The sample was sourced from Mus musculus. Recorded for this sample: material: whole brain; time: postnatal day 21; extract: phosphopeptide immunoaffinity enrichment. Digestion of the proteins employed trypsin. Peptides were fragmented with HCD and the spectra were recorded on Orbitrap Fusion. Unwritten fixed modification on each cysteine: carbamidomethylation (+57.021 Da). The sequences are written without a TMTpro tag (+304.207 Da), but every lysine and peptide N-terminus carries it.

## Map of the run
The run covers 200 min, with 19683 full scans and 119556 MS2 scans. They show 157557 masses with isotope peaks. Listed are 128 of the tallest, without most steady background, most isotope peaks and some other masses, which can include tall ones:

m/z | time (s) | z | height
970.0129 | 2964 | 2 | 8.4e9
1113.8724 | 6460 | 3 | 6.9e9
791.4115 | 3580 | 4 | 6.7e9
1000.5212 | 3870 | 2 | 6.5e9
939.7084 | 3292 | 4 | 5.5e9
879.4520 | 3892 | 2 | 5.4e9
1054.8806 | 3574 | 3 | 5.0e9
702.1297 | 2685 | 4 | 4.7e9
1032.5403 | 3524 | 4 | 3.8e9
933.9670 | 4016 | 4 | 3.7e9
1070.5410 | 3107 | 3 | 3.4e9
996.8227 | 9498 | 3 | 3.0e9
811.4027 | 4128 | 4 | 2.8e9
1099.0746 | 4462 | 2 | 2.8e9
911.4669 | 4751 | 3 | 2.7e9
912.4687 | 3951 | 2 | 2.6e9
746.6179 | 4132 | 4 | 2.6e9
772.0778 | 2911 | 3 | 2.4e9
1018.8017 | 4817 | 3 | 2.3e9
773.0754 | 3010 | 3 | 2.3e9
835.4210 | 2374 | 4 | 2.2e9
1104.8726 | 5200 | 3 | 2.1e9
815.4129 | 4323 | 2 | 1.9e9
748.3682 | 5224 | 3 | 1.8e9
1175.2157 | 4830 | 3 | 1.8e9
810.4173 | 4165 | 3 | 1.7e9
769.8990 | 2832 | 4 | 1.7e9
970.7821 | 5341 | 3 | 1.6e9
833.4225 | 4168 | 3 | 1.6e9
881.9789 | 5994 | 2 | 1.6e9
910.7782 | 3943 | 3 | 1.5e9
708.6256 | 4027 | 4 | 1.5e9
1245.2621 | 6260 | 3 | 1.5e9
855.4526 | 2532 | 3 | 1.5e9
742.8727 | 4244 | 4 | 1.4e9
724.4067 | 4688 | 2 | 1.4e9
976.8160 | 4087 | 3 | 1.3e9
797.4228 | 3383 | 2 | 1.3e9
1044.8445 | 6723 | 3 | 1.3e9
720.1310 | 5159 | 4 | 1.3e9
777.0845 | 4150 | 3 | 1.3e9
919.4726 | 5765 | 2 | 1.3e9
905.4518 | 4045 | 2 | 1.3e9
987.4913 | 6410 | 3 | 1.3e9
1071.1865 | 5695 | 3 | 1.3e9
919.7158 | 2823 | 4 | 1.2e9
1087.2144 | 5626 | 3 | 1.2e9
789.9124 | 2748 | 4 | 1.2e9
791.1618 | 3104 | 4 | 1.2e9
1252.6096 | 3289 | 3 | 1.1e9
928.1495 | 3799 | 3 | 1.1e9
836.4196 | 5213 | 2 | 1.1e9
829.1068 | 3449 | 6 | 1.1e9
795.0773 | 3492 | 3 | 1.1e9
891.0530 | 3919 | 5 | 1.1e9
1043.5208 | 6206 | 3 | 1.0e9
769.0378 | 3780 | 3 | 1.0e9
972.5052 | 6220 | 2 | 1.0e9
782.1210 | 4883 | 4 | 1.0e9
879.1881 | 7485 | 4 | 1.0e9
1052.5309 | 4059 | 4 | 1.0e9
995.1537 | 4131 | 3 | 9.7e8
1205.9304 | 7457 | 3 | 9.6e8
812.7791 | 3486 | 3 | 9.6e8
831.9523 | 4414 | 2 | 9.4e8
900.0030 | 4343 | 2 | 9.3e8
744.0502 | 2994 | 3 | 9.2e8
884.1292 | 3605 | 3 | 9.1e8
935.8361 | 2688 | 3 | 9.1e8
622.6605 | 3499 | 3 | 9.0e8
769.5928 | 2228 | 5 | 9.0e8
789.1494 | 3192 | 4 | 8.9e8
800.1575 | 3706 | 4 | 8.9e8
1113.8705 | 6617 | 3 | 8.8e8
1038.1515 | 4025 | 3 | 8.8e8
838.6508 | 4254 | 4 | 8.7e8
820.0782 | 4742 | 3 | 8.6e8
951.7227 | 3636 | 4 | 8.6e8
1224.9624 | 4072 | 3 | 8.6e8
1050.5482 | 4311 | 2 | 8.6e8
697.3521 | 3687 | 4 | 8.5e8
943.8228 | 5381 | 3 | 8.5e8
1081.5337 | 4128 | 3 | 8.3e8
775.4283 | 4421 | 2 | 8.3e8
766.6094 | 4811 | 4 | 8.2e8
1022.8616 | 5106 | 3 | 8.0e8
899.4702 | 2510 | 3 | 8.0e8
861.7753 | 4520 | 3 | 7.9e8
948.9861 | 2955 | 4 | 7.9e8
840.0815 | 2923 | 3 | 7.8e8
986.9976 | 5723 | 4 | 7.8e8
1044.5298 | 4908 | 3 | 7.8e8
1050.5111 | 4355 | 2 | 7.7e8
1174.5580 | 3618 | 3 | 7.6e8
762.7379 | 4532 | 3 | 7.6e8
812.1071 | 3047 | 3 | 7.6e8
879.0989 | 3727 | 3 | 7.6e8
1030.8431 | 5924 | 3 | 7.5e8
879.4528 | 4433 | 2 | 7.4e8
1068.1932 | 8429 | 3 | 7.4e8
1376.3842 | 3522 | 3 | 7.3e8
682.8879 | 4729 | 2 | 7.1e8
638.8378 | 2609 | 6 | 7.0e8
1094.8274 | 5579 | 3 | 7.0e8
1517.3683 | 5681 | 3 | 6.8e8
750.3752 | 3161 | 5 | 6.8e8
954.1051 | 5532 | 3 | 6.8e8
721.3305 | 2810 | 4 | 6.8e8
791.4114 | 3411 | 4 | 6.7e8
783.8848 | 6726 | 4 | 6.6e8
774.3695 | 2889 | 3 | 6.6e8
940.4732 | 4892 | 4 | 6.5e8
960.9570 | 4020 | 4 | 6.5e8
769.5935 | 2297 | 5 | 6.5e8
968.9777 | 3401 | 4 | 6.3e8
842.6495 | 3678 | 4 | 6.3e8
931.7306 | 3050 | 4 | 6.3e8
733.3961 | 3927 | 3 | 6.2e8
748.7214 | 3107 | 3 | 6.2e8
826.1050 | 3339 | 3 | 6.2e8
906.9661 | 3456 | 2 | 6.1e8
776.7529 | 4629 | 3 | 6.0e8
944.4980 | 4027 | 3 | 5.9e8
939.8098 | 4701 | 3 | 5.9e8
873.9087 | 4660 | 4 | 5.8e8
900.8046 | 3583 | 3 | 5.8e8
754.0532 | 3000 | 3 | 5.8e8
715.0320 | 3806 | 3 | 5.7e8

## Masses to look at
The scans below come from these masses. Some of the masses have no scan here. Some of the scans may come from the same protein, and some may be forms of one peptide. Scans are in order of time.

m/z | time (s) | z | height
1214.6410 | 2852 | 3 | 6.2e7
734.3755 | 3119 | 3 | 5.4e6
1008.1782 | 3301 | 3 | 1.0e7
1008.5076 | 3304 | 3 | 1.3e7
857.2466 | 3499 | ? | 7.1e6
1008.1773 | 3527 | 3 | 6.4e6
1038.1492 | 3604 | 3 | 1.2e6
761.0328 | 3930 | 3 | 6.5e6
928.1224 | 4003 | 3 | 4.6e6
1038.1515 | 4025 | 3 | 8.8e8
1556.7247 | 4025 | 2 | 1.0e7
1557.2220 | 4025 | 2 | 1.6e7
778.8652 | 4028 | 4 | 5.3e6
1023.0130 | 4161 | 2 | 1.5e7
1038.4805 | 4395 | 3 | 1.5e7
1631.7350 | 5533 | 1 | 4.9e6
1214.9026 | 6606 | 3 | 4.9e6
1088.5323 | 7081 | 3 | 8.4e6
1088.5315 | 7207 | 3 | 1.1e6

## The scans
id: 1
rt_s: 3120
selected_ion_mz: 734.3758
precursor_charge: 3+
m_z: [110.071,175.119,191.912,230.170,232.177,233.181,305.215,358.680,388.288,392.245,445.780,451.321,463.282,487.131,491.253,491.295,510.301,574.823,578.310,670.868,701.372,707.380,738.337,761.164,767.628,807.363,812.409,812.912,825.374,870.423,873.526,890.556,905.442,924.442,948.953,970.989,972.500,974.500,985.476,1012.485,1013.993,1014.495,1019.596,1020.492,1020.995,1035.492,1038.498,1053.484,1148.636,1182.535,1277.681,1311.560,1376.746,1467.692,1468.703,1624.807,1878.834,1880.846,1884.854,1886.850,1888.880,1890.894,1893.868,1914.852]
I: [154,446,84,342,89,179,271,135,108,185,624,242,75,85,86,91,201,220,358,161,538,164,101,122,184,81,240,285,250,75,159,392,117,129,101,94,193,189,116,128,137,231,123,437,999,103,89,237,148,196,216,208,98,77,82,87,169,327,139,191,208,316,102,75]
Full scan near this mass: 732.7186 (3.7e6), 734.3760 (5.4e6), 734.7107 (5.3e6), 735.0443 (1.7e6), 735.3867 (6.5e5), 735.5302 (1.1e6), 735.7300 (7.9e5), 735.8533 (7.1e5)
Peptide call: SADCSVEEEPWKR (very high)
From: Excitatory amino acid transporter 2 (Slc1a2, P43006)
Fragment assignments: y1 175.119, y4 890.556, y4^2 445.780, y5 1019.596, y5^2 510.301, y6 1148.636, y6^2 574.823, y7 1277.681, y8 1376.746, y10^2 812.409, y12^2 905.442, b1 392.245, b2 463.282, b3 578.310, b4 738.337, b5 825.374, b6 924.442, b7 1053.484, b8 1182.535, b9 1311.560, y4-NH3 873.526, b5-H2O 807.363, tag ion 305.215, y10^2 isotope 812.912

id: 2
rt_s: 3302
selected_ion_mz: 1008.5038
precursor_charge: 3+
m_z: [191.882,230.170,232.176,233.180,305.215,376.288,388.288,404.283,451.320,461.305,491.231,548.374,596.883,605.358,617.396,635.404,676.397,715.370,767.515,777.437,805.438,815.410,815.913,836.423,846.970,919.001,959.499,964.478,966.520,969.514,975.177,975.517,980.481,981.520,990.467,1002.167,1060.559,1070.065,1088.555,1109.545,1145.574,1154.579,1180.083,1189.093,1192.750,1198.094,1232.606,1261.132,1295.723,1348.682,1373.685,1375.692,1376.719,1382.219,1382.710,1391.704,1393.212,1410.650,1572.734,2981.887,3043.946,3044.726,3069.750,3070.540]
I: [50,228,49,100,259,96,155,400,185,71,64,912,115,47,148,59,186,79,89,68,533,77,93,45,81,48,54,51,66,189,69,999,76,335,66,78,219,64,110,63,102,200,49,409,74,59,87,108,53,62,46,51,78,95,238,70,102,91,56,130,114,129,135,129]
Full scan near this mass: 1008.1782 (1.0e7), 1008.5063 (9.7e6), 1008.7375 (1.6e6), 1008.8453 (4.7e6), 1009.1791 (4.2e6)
Peptide call: VGSGAEPGEGSPGSRPGPIQADS(+79.97)PK selected as M+1 (very high)
From: Protein FAM193B (Fam193b, Q3U2K0)
Fragment assignments: y1 451.320, y2 548.374, y3 715.370, y19^2 1109.545, b1 404.283, b2 461.305, b4 605.358, b5 676.397, b6 805.438, b9 1088.555, b10 1145.574, b11 1232.606, b15^2 815.410, b22^2 1154.579, y3-H3PO4 617.396, y10-H3PO4 1295.723, y10-H2O 1375.692, y14-H3PO4^2 846.970, y16-H3PO4^2 919.001, y19-H3PO4^2 1060.559, y24-H3PO4^2 1261.132, b23-H3PO4^2 1189.093, a1 376.288, p-H3PO4^3 975.517, p-H2O^3 1002.167, tag ion 305.215, b15^2 isotope 815.913

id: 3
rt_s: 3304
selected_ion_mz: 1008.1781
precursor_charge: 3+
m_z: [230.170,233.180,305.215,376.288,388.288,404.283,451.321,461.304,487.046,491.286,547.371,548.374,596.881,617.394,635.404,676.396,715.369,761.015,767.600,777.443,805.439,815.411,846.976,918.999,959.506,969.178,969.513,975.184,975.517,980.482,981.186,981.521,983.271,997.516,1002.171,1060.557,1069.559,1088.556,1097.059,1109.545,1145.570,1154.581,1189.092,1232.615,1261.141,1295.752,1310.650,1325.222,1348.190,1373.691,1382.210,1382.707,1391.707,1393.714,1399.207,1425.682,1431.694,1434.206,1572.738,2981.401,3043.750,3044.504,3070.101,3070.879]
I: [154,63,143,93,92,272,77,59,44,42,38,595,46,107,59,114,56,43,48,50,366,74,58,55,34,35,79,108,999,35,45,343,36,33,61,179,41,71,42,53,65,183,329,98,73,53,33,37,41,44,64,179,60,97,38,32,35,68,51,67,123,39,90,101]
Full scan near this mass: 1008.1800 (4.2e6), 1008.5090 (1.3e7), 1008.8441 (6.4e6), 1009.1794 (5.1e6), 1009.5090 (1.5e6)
Peptide call: VGSGAEPGEGSPGSRPGPIQADS(+79.97)PK (very high)
From: Protein FAM193B (Fam193b, Q3U2K0)
Fragment assignments: y1 451.321, y2 548.374, y3 715.369, y10 1393.714, y19^2 1109.545, b1 404.283, b2 461.304, b5 676.396, b6 805.439, b8 959.506, b9 1088.556, b10 1145.570, b11 1232.615, b15^2 815.411, b19^2 997.516, b21^2 1097.059, b22^2 1154.581, y3-H3PO4 617.394, y14-H3PO4^2 846.976, y16-H3PO4^2 918.999, y19-H3PO4^2 1060.557, y24-H3PO4^2 1261.141, b23-H3PO4^2 1189.092, a1 376.288, a6 777.443, p-H3PO4^3 975.517, p-H2O^3 1002.171, tag ion 305.215

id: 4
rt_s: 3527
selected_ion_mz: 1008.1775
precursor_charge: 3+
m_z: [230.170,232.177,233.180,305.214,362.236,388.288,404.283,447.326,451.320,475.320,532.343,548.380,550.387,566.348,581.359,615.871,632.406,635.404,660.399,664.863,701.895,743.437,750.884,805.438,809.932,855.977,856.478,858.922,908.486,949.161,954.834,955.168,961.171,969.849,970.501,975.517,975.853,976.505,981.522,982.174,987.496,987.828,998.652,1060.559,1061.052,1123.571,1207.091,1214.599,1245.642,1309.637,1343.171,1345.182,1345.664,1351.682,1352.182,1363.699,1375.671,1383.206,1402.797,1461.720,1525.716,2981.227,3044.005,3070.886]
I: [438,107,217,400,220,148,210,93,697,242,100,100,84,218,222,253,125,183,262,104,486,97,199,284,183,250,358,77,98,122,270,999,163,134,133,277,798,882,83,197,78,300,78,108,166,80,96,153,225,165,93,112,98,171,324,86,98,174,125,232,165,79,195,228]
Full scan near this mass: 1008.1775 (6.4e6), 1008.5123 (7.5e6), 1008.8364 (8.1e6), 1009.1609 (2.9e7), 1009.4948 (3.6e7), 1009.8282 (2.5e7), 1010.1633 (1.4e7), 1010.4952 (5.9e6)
The same precursor as scan 3, but 4 min later. A modification may sit on another residue here, which would move the fragments between the two sites. The peaks in common include that scan's b1, b6 and y1.
Peptide call: VGSGAEPGEGS(+79.97)PGSRPGPIQADSPK (high)
From: Protein FAM193B (Fam193b, Q3U2K0)
Fragment assignments: y1 451.320, y3 635.404, y14^2 855.977, b1 404.283, b6 805.438, y19-H3PO4^2 1060.559, b11-H3PO4 1214.599, p-H3PO4^3 975.517, tag ion 305.214, y14^2 isotope 856.478, p-H3PO4^3 isotope 975.853, y19-H3PO4^2 isotope 1061.052

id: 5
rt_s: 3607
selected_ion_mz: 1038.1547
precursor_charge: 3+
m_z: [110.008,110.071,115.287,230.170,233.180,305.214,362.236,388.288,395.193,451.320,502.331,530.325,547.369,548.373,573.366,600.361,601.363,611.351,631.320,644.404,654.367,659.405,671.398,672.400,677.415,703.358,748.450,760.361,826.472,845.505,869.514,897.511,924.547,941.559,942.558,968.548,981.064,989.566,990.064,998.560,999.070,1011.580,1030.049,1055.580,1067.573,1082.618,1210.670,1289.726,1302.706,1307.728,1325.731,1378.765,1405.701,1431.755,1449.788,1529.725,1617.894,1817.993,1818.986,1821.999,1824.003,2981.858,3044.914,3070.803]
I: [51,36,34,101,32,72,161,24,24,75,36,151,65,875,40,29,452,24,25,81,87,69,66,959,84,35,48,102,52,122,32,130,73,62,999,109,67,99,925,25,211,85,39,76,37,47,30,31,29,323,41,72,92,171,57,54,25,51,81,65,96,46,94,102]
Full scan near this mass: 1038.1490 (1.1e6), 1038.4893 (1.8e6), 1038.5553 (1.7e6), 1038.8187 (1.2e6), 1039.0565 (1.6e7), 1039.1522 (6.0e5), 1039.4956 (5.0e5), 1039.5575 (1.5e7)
Peptide call: ESNS(+79.97)NQCVYAAHNSVVIDECK (very low) or ES(+79.97)NSNQCVYAAHNSVVIDECK (very low) or ESNSNQCVYAAHNS(+79.97)VVIDECK (very low)
These differ only in where the modification sits.
From: Excitatory amino acid transporter 2 (Slc1a2, P43006), if the peptide is right
Fragment assignments for the leading candidate: y1 451.320, y2 611.351, y6 1067.573, immonium H 110.071, tag ion 305.214

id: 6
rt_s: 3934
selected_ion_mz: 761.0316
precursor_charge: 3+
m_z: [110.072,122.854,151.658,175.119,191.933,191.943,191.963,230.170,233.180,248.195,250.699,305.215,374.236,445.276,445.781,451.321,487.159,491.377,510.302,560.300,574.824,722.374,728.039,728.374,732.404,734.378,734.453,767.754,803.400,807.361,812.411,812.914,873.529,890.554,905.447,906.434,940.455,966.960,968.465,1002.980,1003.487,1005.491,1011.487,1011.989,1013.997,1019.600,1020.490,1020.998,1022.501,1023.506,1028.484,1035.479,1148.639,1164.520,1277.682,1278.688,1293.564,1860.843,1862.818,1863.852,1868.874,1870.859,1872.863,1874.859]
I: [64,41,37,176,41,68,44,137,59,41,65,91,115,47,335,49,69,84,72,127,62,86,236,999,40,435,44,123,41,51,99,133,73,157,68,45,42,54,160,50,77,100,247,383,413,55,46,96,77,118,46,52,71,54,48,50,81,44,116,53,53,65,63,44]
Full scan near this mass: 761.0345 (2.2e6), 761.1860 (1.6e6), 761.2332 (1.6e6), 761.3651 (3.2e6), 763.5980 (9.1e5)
Against scan 1, the neutral mass is about 79.97 Da heavier. The peaks in common include that scan's y4^2, y5, y5^2, y6, y6^2, y7, y10^2 and y12^2.
Peptide call: S(+79.97)ADCSVEEEPWKR (very high)
From: Excitatory amino acid transporter 2 (Slc1a2, P43006)
Fragment assignments: y1 175.119, y4 890.554, y4^2 445.781, y5 1019.600, y5^2 510.302, y6 1148.639, y6^2 574.824, y7 1277.682, y10^2 812.411, y12^2 905.447, y4-NH3 873.529, y10-H2O^2 803.400, b2-H3PO4 445.276, b3-H3PO4 560.300, b5-H3PO4 807.361, b6-H3PO4 906.434, b7-H3PO4 1035.479, b8-H3PO4 1164.520, b9-H3PO4 1293.564, p-H3PO4^3 728.374, tag ion 305.215, y10^2 isotope 812.914, y7 isotope 1278.688

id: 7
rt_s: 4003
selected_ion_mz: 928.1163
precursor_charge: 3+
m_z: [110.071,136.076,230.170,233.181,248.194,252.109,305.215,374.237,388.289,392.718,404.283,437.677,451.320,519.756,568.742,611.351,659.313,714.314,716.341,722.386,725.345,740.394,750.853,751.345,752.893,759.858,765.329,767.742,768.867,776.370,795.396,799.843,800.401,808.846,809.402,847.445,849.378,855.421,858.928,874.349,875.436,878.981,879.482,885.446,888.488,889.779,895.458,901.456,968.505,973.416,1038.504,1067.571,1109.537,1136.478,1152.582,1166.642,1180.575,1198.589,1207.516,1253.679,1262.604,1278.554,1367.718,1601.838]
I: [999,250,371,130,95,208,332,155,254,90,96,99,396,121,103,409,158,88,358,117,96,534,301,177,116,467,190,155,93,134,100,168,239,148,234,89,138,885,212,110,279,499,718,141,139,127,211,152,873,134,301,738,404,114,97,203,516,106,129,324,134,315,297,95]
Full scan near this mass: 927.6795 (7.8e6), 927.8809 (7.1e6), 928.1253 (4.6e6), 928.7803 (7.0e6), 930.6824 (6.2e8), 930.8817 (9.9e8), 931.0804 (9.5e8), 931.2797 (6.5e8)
Peptide call: S(+79.97)NQCVYAAHNSVVIDECK (very high)
From: Excitatory amino acid transporter 2 (Slc1a2, P43006)
Fragment assignments: y1 451.320, y2 611.351, y3 740.394, y4 855.421, y5 968.505, y6 1067.571, y7 1166.642, y8 1253.679, y9 1367.718, y10^2 752.893, b3 714.314, b4 874.349, b5 973.416, b6 1136.478, b7 1207.516, b8 1278.554, b10^2 765.329, b11^2 808.846, y3-H2O 722.386, b4-H3PO4 776.370, b5-H3PO4 875.436, b6-H3PO4 1038.504, b7-H3PO4 1109.537, b8-H3PO4 1180.575, b10-H3PO4^2 716.341, b11-H3PO4^2 759.858, b11-H2O^2 799.843, b12-H2O^2 849.378, b13-H3PO4^2 858.928, p-H3PO4^3 895.458, internal HN 252.109, immonium H 110.071, immonium Y 136.076, tag ion 305.215

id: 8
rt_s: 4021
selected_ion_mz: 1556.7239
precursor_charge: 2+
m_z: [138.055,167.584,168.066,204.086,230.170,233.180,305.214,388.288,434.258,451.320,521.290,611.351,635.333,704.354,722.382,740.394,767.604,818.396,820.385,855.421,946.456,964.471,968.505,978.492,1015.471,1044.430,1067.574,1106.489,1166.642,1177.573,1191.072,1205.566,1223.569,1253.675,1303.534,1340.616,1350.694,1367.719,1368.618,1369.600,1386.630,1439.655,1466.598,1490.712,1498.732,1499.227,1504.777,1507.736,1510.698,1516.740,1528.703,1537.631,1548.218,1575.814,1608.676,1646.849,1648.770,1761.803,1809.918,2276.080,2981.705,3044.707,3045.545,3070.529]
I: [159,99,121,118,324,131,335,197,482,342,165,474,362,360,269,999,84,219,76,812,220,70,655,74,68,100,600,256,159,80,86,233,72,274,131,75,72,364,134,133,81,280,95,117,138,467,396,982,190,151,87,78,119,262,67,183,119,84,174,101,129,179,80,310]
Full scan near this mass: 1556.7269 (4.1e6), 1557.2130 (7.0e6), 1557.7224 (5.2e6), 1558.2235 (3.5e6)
Against scan 7, this peptide measures about 330.11 Da heavier. Shared peaks include scan 7's y2, y3, y4, y5, y6, y7, y8 and y9. Moved by the same mass: that scan's b3 to 1044.430 (b6 here), b5 to 1303.534 (b8 here), b6 to 1466.598 (b9 here), b7 to 1537.631 (b10 here), b8 to 1608.676 (b11 here).
Peptide call: ESNS(+79.97)NQCVYAAHNSVVIDECK (very high)
From: Excitatory amino acid transporter 2 (Slc1a2, P43006)
Fragment assignments: y1 451.320, y2 611.351, y3 740.394, y4 855.421, y5 968.505, y6 1067.574, y7 1166.642, y8 1253.675, y9 1367.719, y10 1504.777, y11 1575.814, y12 1646.849, y13 1809.918, b1 434.258, b2 521.290, b3 635.333, b6 1044.430, b8 1303.534, b9 1466.598, b10 1537.631, b11 1608.676, y3-H2O 722.382, y9-NH3 1350.694, b4-H3PO4 704.354, b5-H3PO4 818.396, b6-H3PO4 946.456, b7-H3PO4 1106.489, b8-H3PO4 1205.566, b9-H3PO4 1368.618, b10-H3PO4 1439.655, b11-H3PO4 1510.698, b13-H3PO4 1761.803, p-H3PO4^2 1507.736, p-NH3^2 1548.218, tag ion 305.214

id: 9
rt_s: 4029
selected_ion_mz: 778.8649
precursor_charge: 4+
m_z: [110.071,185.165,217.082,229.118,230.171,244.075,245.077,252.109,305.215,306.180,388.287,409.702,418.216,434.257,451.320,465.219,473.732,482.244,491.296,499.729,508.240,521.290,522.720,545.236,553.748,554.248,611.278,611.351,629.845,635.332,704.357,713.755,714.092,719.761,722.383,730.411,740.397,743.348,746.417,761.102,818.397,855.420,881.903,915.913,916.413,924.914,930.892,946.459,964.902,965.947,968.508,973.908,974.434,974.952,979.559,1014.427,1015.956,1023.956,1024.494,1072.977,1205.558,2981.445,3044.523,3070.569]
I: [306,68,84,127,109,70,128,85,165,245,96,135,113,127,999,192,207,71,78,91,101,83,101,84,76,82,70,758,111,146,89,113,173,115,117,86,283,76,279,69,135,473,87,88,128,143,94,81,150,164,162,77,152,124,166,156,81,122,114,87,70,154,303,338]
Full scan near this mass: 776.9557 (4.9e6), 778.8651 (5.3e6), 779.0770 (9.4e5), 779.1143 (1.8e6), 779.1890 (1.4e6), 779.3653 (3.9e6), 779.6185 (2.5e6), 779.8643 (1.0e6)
Same neutral mass as scan 8, in a different charge state and at about the same time. The peaks in common include that scan's b1, b2, b3, y1, y2, y3, y4 and y5.
Peptide call: ESNS(+79.97)NQCVYAAHNSVVIDECK (very high)
From: Excitatory amino acid transporter 2 (Slc1a2, P43006)
Fragment assignments: y1 451.320, y2 611.351, y2^2 306.180, y3 740.397, y4 855.420, y5 968.508, b1 434.257, b2 521.290, b3 635.332, b14^2 973.908, b16^2 1072.977, y3-H2O 722.383, b4-H3PO4 704.357, b5-H3PO4 818.397, b6-H3PO4 946.459, b8-H3PO4 1205.558, b14-H3PO4^2 924.914, b14-H2O^2 964.902, b15-H2O^2 1014.427, internal DE-CO 217.082, internal ID 229.118, internal DE 245.077, internal HN 252.109, immonium H 110.071, tag ion 305.215

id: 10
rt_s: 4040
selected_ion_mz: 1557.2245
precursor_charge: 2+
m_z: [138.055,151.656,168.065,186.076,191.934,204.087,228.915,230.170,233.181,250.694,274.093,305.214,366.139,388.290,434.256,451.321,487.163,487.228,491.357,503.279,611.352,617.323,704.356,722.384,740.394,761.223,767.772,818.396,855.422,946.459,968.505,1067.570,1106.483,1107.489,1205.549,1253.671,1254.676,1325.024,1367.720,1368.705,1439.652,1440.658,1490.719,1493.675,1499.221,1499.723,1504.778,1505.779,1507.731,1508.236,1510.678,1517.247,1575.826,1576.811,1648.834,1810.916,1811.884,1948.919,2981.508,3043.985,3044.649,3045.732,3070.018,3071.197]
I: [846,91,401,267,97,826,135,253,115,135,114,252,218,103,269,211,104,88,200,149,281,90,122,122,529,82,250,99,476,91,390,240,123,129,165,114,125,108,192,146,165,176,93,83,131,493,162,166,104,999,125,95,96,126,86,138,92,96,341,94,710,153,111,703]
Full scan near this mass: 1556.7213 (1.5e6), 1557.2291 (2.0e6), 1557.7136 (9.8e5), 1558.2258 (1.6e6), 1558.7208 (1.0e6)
Peptide call: ESNS(+79.97)NQCVYAAHNSVVIDECK selected as M+1 (low) or ES(+79.97)NSNQCVYAAHNSVVIDECK selected as M+1 (low) or ES(+79.97)NSNQCVYAAHN(+0.98)SVVIDECK (very low)
From: Excitatory amino acid transporter 2 (Slc1a2, P43006)
Fragment assignments for the leading candidate: y1 451.321, y2 611.352, y3 740.394, y4 855.422, y5 968.505, y6 1067.570, y8 1253.671, y9 1367.720, y10 1504.778, y11 1575.826, b1 434.256, y3-H2O 722.384, b2-H2O 503.279, b3-H2O 617.323, b4-H3PO4 704.356, b5-H3PO4 818.396, b6-H3PO4 946.459, b7-H3PO4 1106.483, b8-H3PO4 1205.549, b10-H3PO4 1439.652, p-H3PO4^2 1507.731, tag ion 305.214, b7-H3PO4 isotope 1107.489, y8 isotope 1254.676, b10-H3PO4 isotope 1440.658, y10 isotope 1505.779, p-H3PO4^2 isotope 1508.236

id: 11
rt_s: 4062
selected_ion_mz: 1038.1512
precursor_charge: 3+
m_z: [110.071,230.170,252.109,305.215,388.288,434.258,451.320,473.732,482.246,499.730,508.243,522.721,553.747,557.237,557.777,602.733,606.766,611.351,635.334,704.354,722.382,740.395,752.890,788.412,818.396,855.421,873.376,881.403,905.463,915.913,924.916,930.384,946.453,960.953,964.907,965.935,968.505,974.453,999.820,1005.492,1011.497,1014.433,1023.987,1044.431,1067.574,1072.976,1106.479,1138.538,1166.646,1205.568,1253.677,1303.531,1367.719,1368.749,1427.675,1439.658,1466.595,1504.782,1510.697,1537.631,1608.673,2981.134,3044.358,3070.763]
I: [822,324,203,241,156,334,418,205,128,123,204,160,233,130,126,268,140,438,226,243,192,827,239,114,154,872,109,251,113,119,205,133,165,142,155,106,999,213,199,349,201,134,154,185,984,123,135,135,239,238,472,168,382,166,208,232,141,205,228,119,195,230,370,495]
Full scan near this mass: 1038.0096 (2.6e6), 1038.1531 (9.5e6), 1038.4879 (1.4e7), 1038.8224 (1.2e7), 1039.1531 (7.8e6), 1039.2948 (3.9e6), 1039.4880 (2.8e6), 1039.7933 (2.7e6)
Same neutral mass as scan 9, in a different charge state. Recurring here: scan 9's b1, b3, b16^2, y1, y2, y3, y4 and y5.
Peptide call: ESNS(+79.97)NQCVYAAHNSVVIDECK (high)
From: Excitatory amino acid transporter 2 (Slc1a2, P43006)
Fragment assignments: y1 451.320, y2 611.351, y3 740.395, y4 855.421, y5 968.505, y6 1067.574, y7 1166.646, y8 1253.677, y9 1367.719, y10 1504.782, y10^2 752.890, y11^2 788.412, y13^2 905.463, b1 434.258, b3 635.334, b6 1044.431, b8 1303.531, b9 1466.595, b10 1537.631, b11 1608.673, b12^2 873.376, b13^2 930.384, b16^2 1072.976, y3-H2O 722.382, b4-H3PO4 704.354, b5-H3PO4 818.396, b6-H3PO4 946.453, b7-H3PO4 1106.479, b10-H3PO4 1439.658, b11-H3PO4 1510.697, b13-H3PO4^2 881.403, b14-H3PO4^2 924.916, b14-H2O^2 964.907, b15-H3PO4^2 974.453, b15-H2O^2 1014.433, b16-H3PO4^2 1023.987, p-H3PO4^3 1005.492, internal HN 252.109, immonium H 110.071, tag ion 305.215

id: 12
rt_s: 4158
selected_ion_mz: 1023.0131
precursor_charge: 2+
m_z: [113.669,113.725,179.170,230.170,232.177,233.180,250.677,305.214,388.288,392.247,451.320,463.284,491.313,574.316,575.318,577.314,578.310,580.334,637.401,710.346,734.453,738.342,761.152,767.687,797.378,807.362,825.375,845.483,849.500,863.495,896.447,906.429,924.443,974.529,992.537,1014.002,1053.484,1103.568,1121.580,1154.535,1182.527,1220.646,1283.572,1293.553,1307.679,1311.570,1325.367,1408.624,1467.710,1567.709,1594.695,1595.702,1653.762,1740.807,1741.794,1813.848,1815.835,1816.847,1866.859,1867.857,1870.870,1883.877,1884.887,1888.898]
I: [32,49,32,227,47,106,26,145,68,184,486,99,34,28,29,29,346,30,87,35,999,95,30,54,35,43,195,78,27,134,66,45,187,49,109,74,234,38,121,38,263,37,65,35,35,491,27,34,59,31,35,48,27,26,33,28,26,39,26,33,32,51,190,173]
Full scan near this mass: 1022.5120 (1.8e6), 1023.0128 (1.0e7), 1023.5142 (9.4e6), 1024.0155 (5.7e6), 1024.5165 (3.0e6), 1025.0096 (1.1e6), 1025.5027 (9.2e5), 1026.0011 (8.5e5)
Against scan 1, the neutral mass is about 156.09 Da lighter. Recurring here: that scan's b2, b3, b4, b5, b6, b7, b8 and b9. Moved by the same mass: that scan's y4 to 734.453 (y3 here), y5 to 863.495 (y4 here), y6 to 992.537 (y5 here), y7 to 1121.580 (y6 here), y8 to 1220.646 (y7 here).
Peptide call: SADCSVEEEPWK (very high)
From: Excitatory amino acid transporter 2 (Slc1a2, P43006)
Fragment assignments: y1 451.320, y2 637.401, y3 734.453, y4 863.495, y5 992.537, y6 1121.580, y7 1220.646, y8 1307.679, y9 1467.710, y11 1653.762, b1 392.247, b2 463.284, b3 578.310, b4 738.342, b5 825.375, b6 924.443, b7 1053.484, b8 1182.527, b9 1311.570, b10 1408.624, b11 1594.695, y4-H2O 845.483, y5-H2O 974.529, y6-H2O 1103.568, b5-H2O 807.362, b6-H2O 906.429, b9-H2O 1293.553, a4 710.346, a5 797.378, a6 896.447, a8 1154.535, a9 1283.572, p-H2O^2 1014.002, tag ion 305.214, b11 isotope 1595.702

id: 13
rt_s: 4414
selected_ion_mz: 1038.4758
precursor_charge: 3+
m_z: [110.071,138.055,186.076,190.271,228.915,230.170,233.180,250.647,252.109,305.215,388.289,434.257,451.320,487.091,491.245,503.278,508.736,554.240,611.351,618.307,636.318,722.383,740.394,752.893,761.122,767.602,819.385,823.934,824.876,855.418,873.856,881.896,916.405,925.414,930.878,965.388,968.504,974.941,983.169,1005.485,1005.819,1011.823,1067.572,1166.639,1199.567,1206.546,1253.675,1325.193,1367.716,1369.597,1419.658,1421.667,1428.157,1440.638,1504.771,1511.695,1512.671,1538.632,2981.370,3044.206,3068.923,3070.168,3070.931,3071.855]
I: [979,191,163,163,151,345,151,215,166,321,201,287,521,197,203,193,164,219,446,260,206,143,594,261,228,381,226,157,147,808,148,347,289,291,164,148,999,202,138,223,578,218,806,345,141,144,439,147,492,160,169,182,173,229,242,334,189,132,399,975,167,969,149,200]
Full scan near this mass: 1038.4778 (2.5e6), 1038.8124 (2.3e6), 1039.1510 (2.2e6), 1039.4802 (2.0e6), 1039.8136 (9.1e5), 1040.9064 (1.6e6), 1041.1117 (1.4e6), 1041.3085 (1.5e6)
Relative to scan 8, this peptide measures about 0.97 Da heavier. Recurring here: scan 8's y3, y4, y5, y6, y7, y8, y9 and y10. Shifted by that mass: that scan's b10 to 1538.632.
Peptide call: ES(+79.97)N(+0.98)SNQCVYAAHNSVVIDECK (high) or ES(+79.97)NSN(+0.98)QCVYAAHNSVVIDECK (very low)
From: Excitatory amino acid transporter 2 (Slc1a2, P43006)
Fragment assignments for the leading candidate: y1 451.320, y2 611.351, y3 740.394, y4 855.418, y5 968.504, y6 1067.572, y7 1166.639, y8 1253.675, y9 1367.716, y10 1504.771, y10^2 752.893, y12^2 823.934, y18^2 1199.567, b1 434.257, b10 1538.632, b12^2 873.856, b13^2 930.878, y3-H2O 722.383, b2-H3PO4 503.278, b3-H3PO4 618.307, b5-H3PO4 819.385, b8-H3PO4 1206.546, b9-H3PO4 1369.597, b10-H3PO4 1440.638, b12-H3PO4^2 824.876, b13-H3PO4^2 881.896, b14-H3PO4^2 925.414, b14-H2O^2 965.388, b15-H3PO4^2 974.941, p-H3PO4^3 1005.819, internal HN 252.109, immonium H 110.071, tag ion 305.215

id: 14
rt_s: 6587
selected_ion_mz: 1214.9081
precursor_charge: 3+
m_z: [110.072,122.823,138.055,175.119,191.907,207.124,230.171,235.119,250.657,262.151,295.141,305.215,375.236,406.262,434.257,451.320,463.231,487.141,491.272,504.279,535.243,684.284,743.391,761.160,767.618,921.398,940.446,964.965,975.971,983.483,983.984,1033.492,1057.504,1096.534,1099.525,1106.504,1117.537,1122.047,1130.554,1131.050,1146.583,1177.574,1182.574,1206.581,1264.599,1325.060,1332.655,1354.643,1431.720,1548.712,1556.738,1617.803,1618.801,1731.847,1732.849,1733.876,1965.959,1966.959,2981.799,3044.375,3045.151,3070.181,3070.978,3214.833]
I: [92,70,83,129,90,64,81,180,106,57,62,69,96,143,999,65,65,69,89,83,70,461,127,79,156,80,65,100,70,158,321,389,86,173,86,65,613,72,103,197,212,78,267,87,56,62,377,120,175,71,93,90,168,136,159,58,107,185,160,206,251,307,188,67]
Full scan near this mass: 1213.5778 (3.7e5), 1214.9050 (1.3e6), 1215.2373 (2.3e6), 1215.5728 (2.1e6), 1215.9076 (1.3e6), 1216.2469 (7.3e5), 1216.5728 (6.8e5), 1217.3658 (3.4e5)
Peptide call: EPPDSATDPAS(+79.97)PQPHNWVWLGTNQEELSR (very high)
From: Transmembrane protein 132A (Tmem132a, Q922P8)
Fragment assignments: y1 175.119, y2 262.151, y3 375.236, y4 504.279, y9 1033.492, y10 1146.583, y11 1332.655, y12 1431.720, y13 1617.803, y14 1731.847, y16 1965.959, y16^2 983.483, b1 434.257, b4 743.391, b8 1117.537, y19-H3PO4^2 1130.554, b8-H2O 1099.525, b11-H3PO4 1354.643, b17-H3PO4^2 1057.504, a1 406.262, internal PH-CO 207.124, internal PH 235.119, internal PHNW 535.243, immonium H 110.072, tag ion 305.215, y16^2 isotope 983.984, y19-H3PO4^2 isotope 1131.050, y13 isotope 1618.801, y14 isotope 1732.849, y16 isotope 1966.959

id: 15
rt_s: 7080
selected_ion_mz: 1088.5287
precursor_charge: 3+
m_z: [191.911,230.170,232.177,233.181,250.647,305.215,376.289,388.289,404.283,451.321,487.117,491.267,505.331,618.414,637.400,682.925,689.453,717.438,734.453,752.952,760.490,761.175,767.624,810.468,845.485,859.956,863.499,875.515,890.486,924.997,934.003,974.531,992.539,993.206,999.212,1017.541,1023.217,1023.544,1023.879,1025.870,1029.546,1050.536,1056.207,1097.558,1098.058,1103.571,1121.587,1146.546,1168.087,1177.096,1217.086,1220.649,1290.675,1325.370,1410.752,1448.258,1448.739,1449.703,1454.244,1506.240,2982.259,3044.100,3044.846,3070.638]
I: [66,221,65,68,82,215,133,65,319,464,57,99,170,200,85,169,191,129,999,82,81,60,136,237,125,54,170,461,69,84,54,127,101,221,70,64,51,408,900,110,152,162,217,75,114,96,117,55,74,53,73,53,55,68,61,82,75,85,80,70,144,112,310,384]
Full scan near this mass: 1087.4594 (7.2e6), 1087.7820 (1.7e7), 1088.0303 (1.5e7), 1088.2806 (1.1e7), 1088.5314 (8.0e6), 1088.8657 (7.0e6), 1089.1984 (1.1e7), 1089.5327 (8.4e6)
Relative to scan 12, the neutral mass is about 1218.55 Da heavier. Recurring here: scan 12's y1, y2, y3, y4, y5, y6 and y7.
Peptide call: VTLAANGKS(+79.97)ADCS(+79.97)VEEEPWK (very high)
From: Excitatory amino acid transporter 2 (Slc1a2, P43006)
Fragment assignments: y1 451.321, y2 637.400, y3 734.453, y4 863.499, y5 992.539, y6 1121.587, y7 1220.649, b1 404.283, b2 505.331, b3 618.414, b4 689.453, b5 760.490, y4-H2O 845.485, y5-H2O 974.531, y6-H2O 1103.571, y9-H3PO4 1449.703, y14-H3PO4^2 1146.546, a1 376.289, tag ion 305.215

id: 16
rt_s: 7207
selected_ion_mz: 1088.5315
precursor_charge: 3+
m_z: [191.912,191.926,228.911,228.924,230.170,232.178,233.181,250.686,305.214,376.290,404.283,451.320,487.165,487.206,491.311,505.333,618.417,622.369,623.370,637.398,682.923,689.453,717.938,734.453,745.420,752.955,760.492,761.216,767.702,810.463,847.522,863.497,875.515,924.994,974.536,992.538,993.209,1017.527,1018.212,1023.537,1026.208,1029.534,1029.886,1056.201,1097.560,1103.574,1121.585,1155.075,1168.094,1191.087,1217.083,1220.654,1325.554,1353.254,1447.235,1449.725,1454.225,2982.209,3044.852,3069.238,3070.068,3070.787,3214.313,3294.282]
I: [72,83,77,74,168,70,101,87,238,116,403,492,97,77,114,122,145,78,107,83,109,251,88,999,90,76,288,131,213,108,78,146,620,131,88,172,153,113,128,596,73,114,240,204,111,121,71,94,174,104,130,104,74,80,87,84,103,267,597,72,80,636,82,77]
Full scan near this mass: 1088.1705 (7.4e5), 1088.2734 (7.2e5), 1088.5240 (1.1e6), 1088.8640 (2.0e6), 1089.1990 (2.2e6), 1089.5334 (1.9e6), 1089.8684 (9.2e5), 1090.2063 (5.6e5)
The same precursor as scan 15, but 2 min later. Shared peaks include scan 15's b5, y1, y2, y3, y4, y5, y6 and y7.
Peptide call: VTLAANGKS(+79.97)ADCS(+79.97)VEEEPWK (very high)
From: Excitatory amino acid transporter 2 (Slc1a2, P43006)
Fragment assignments: y1 451.320, y2 637.398, y3 734.453, y4 863.497, y5 992.538, y6 1121.585, y7 1220.654, b1 404.283, b2 505.333, b3 618.417, b4 689.453, b5 760.492, y5-H2O 974.536, y6-H2O 1103.574, a1 376.290, internal VEEE 487.206, tag ion 305.214

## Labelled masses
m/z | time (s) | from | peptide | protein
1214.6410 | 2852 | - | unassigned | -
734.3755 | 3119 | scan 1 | SADCSVEEEPWKR | Slc1a2
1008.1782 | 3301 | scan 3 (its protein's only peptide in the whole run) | VGSGAEPGEGSPGSRPGPIQADS(+79.97)PK | Fam193b (rests on one peptide)
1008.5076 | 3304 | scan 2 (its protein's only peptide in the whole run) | VGSGAEPGEGSPGSRPGPIQADS(+79.97)PK selected as M+1 | Fam193b (rests on one peptide)
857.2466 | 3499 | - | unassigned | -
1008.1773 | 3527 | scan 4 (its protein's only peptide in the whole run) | VGSGAEPGEGS(+79.97)PGSRPGPIQADSPK | Fam193b (rests on one peptide)
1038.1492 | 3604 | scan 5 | ESNS(+79.97)NQCVYAAHNSVVIDECK (only a guess) | Slc1a2, if the peptide is right
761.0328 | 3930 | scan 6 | S(+79.97)ADCSVEEEPWKR | Slc1a2
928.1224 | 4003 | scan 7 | S(+79.97)NQCVYAAHNSVVIDECK | Slc1a2
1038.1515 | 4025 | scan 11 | ESNS(+79.97)NQCVYAAHNSVVIDECK | Slc1a2
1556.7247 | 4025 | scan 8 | ESNS(+79.97)NQCVYAAHNSVVIDECK | Slc1a2
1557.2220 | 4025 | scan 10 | ESNS(+79.97)NQCVYAAHNSVVIDECK selected as M+1 (modification uncertain) | Slc1a2
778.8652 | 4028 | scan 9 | ESNS(+79.97)NQCVYAAHNSVVIDECK | Slc1a2
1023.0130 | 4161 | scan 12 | SADCSVEEEPWK | Slc1a2
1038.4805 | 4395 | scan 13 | ES(+79.97)N(+0.98)SNQCVYAAHNSVVIDECK | Slc1a2
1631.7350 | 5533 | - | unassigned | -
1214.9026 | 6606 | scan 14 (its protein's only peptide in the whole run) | EPPDSATDPAS(+79.97)PQPHNWVWLGTNQEELSR | Tmem132a (rests on one peptide)
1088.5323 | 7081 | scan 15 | VTLAANGKS(+79.97)ADCS(+79.97)VEEEPWK | Slc1a2
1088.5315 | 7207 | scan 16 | VTLAANGKS(+79.97)ADCS(+79.97)VEEEPWK | Slc1a2

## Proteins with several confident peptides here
- Scans 1, 6, 7, 8, 9, 10, 11, 12, 13, 15 and 16: 5 peptides of Excitatory amino acid transporter 2 (Slc1a2, P43006). These scans cover residues 529-570 of its 572 residues. Scan 5 may belong here too.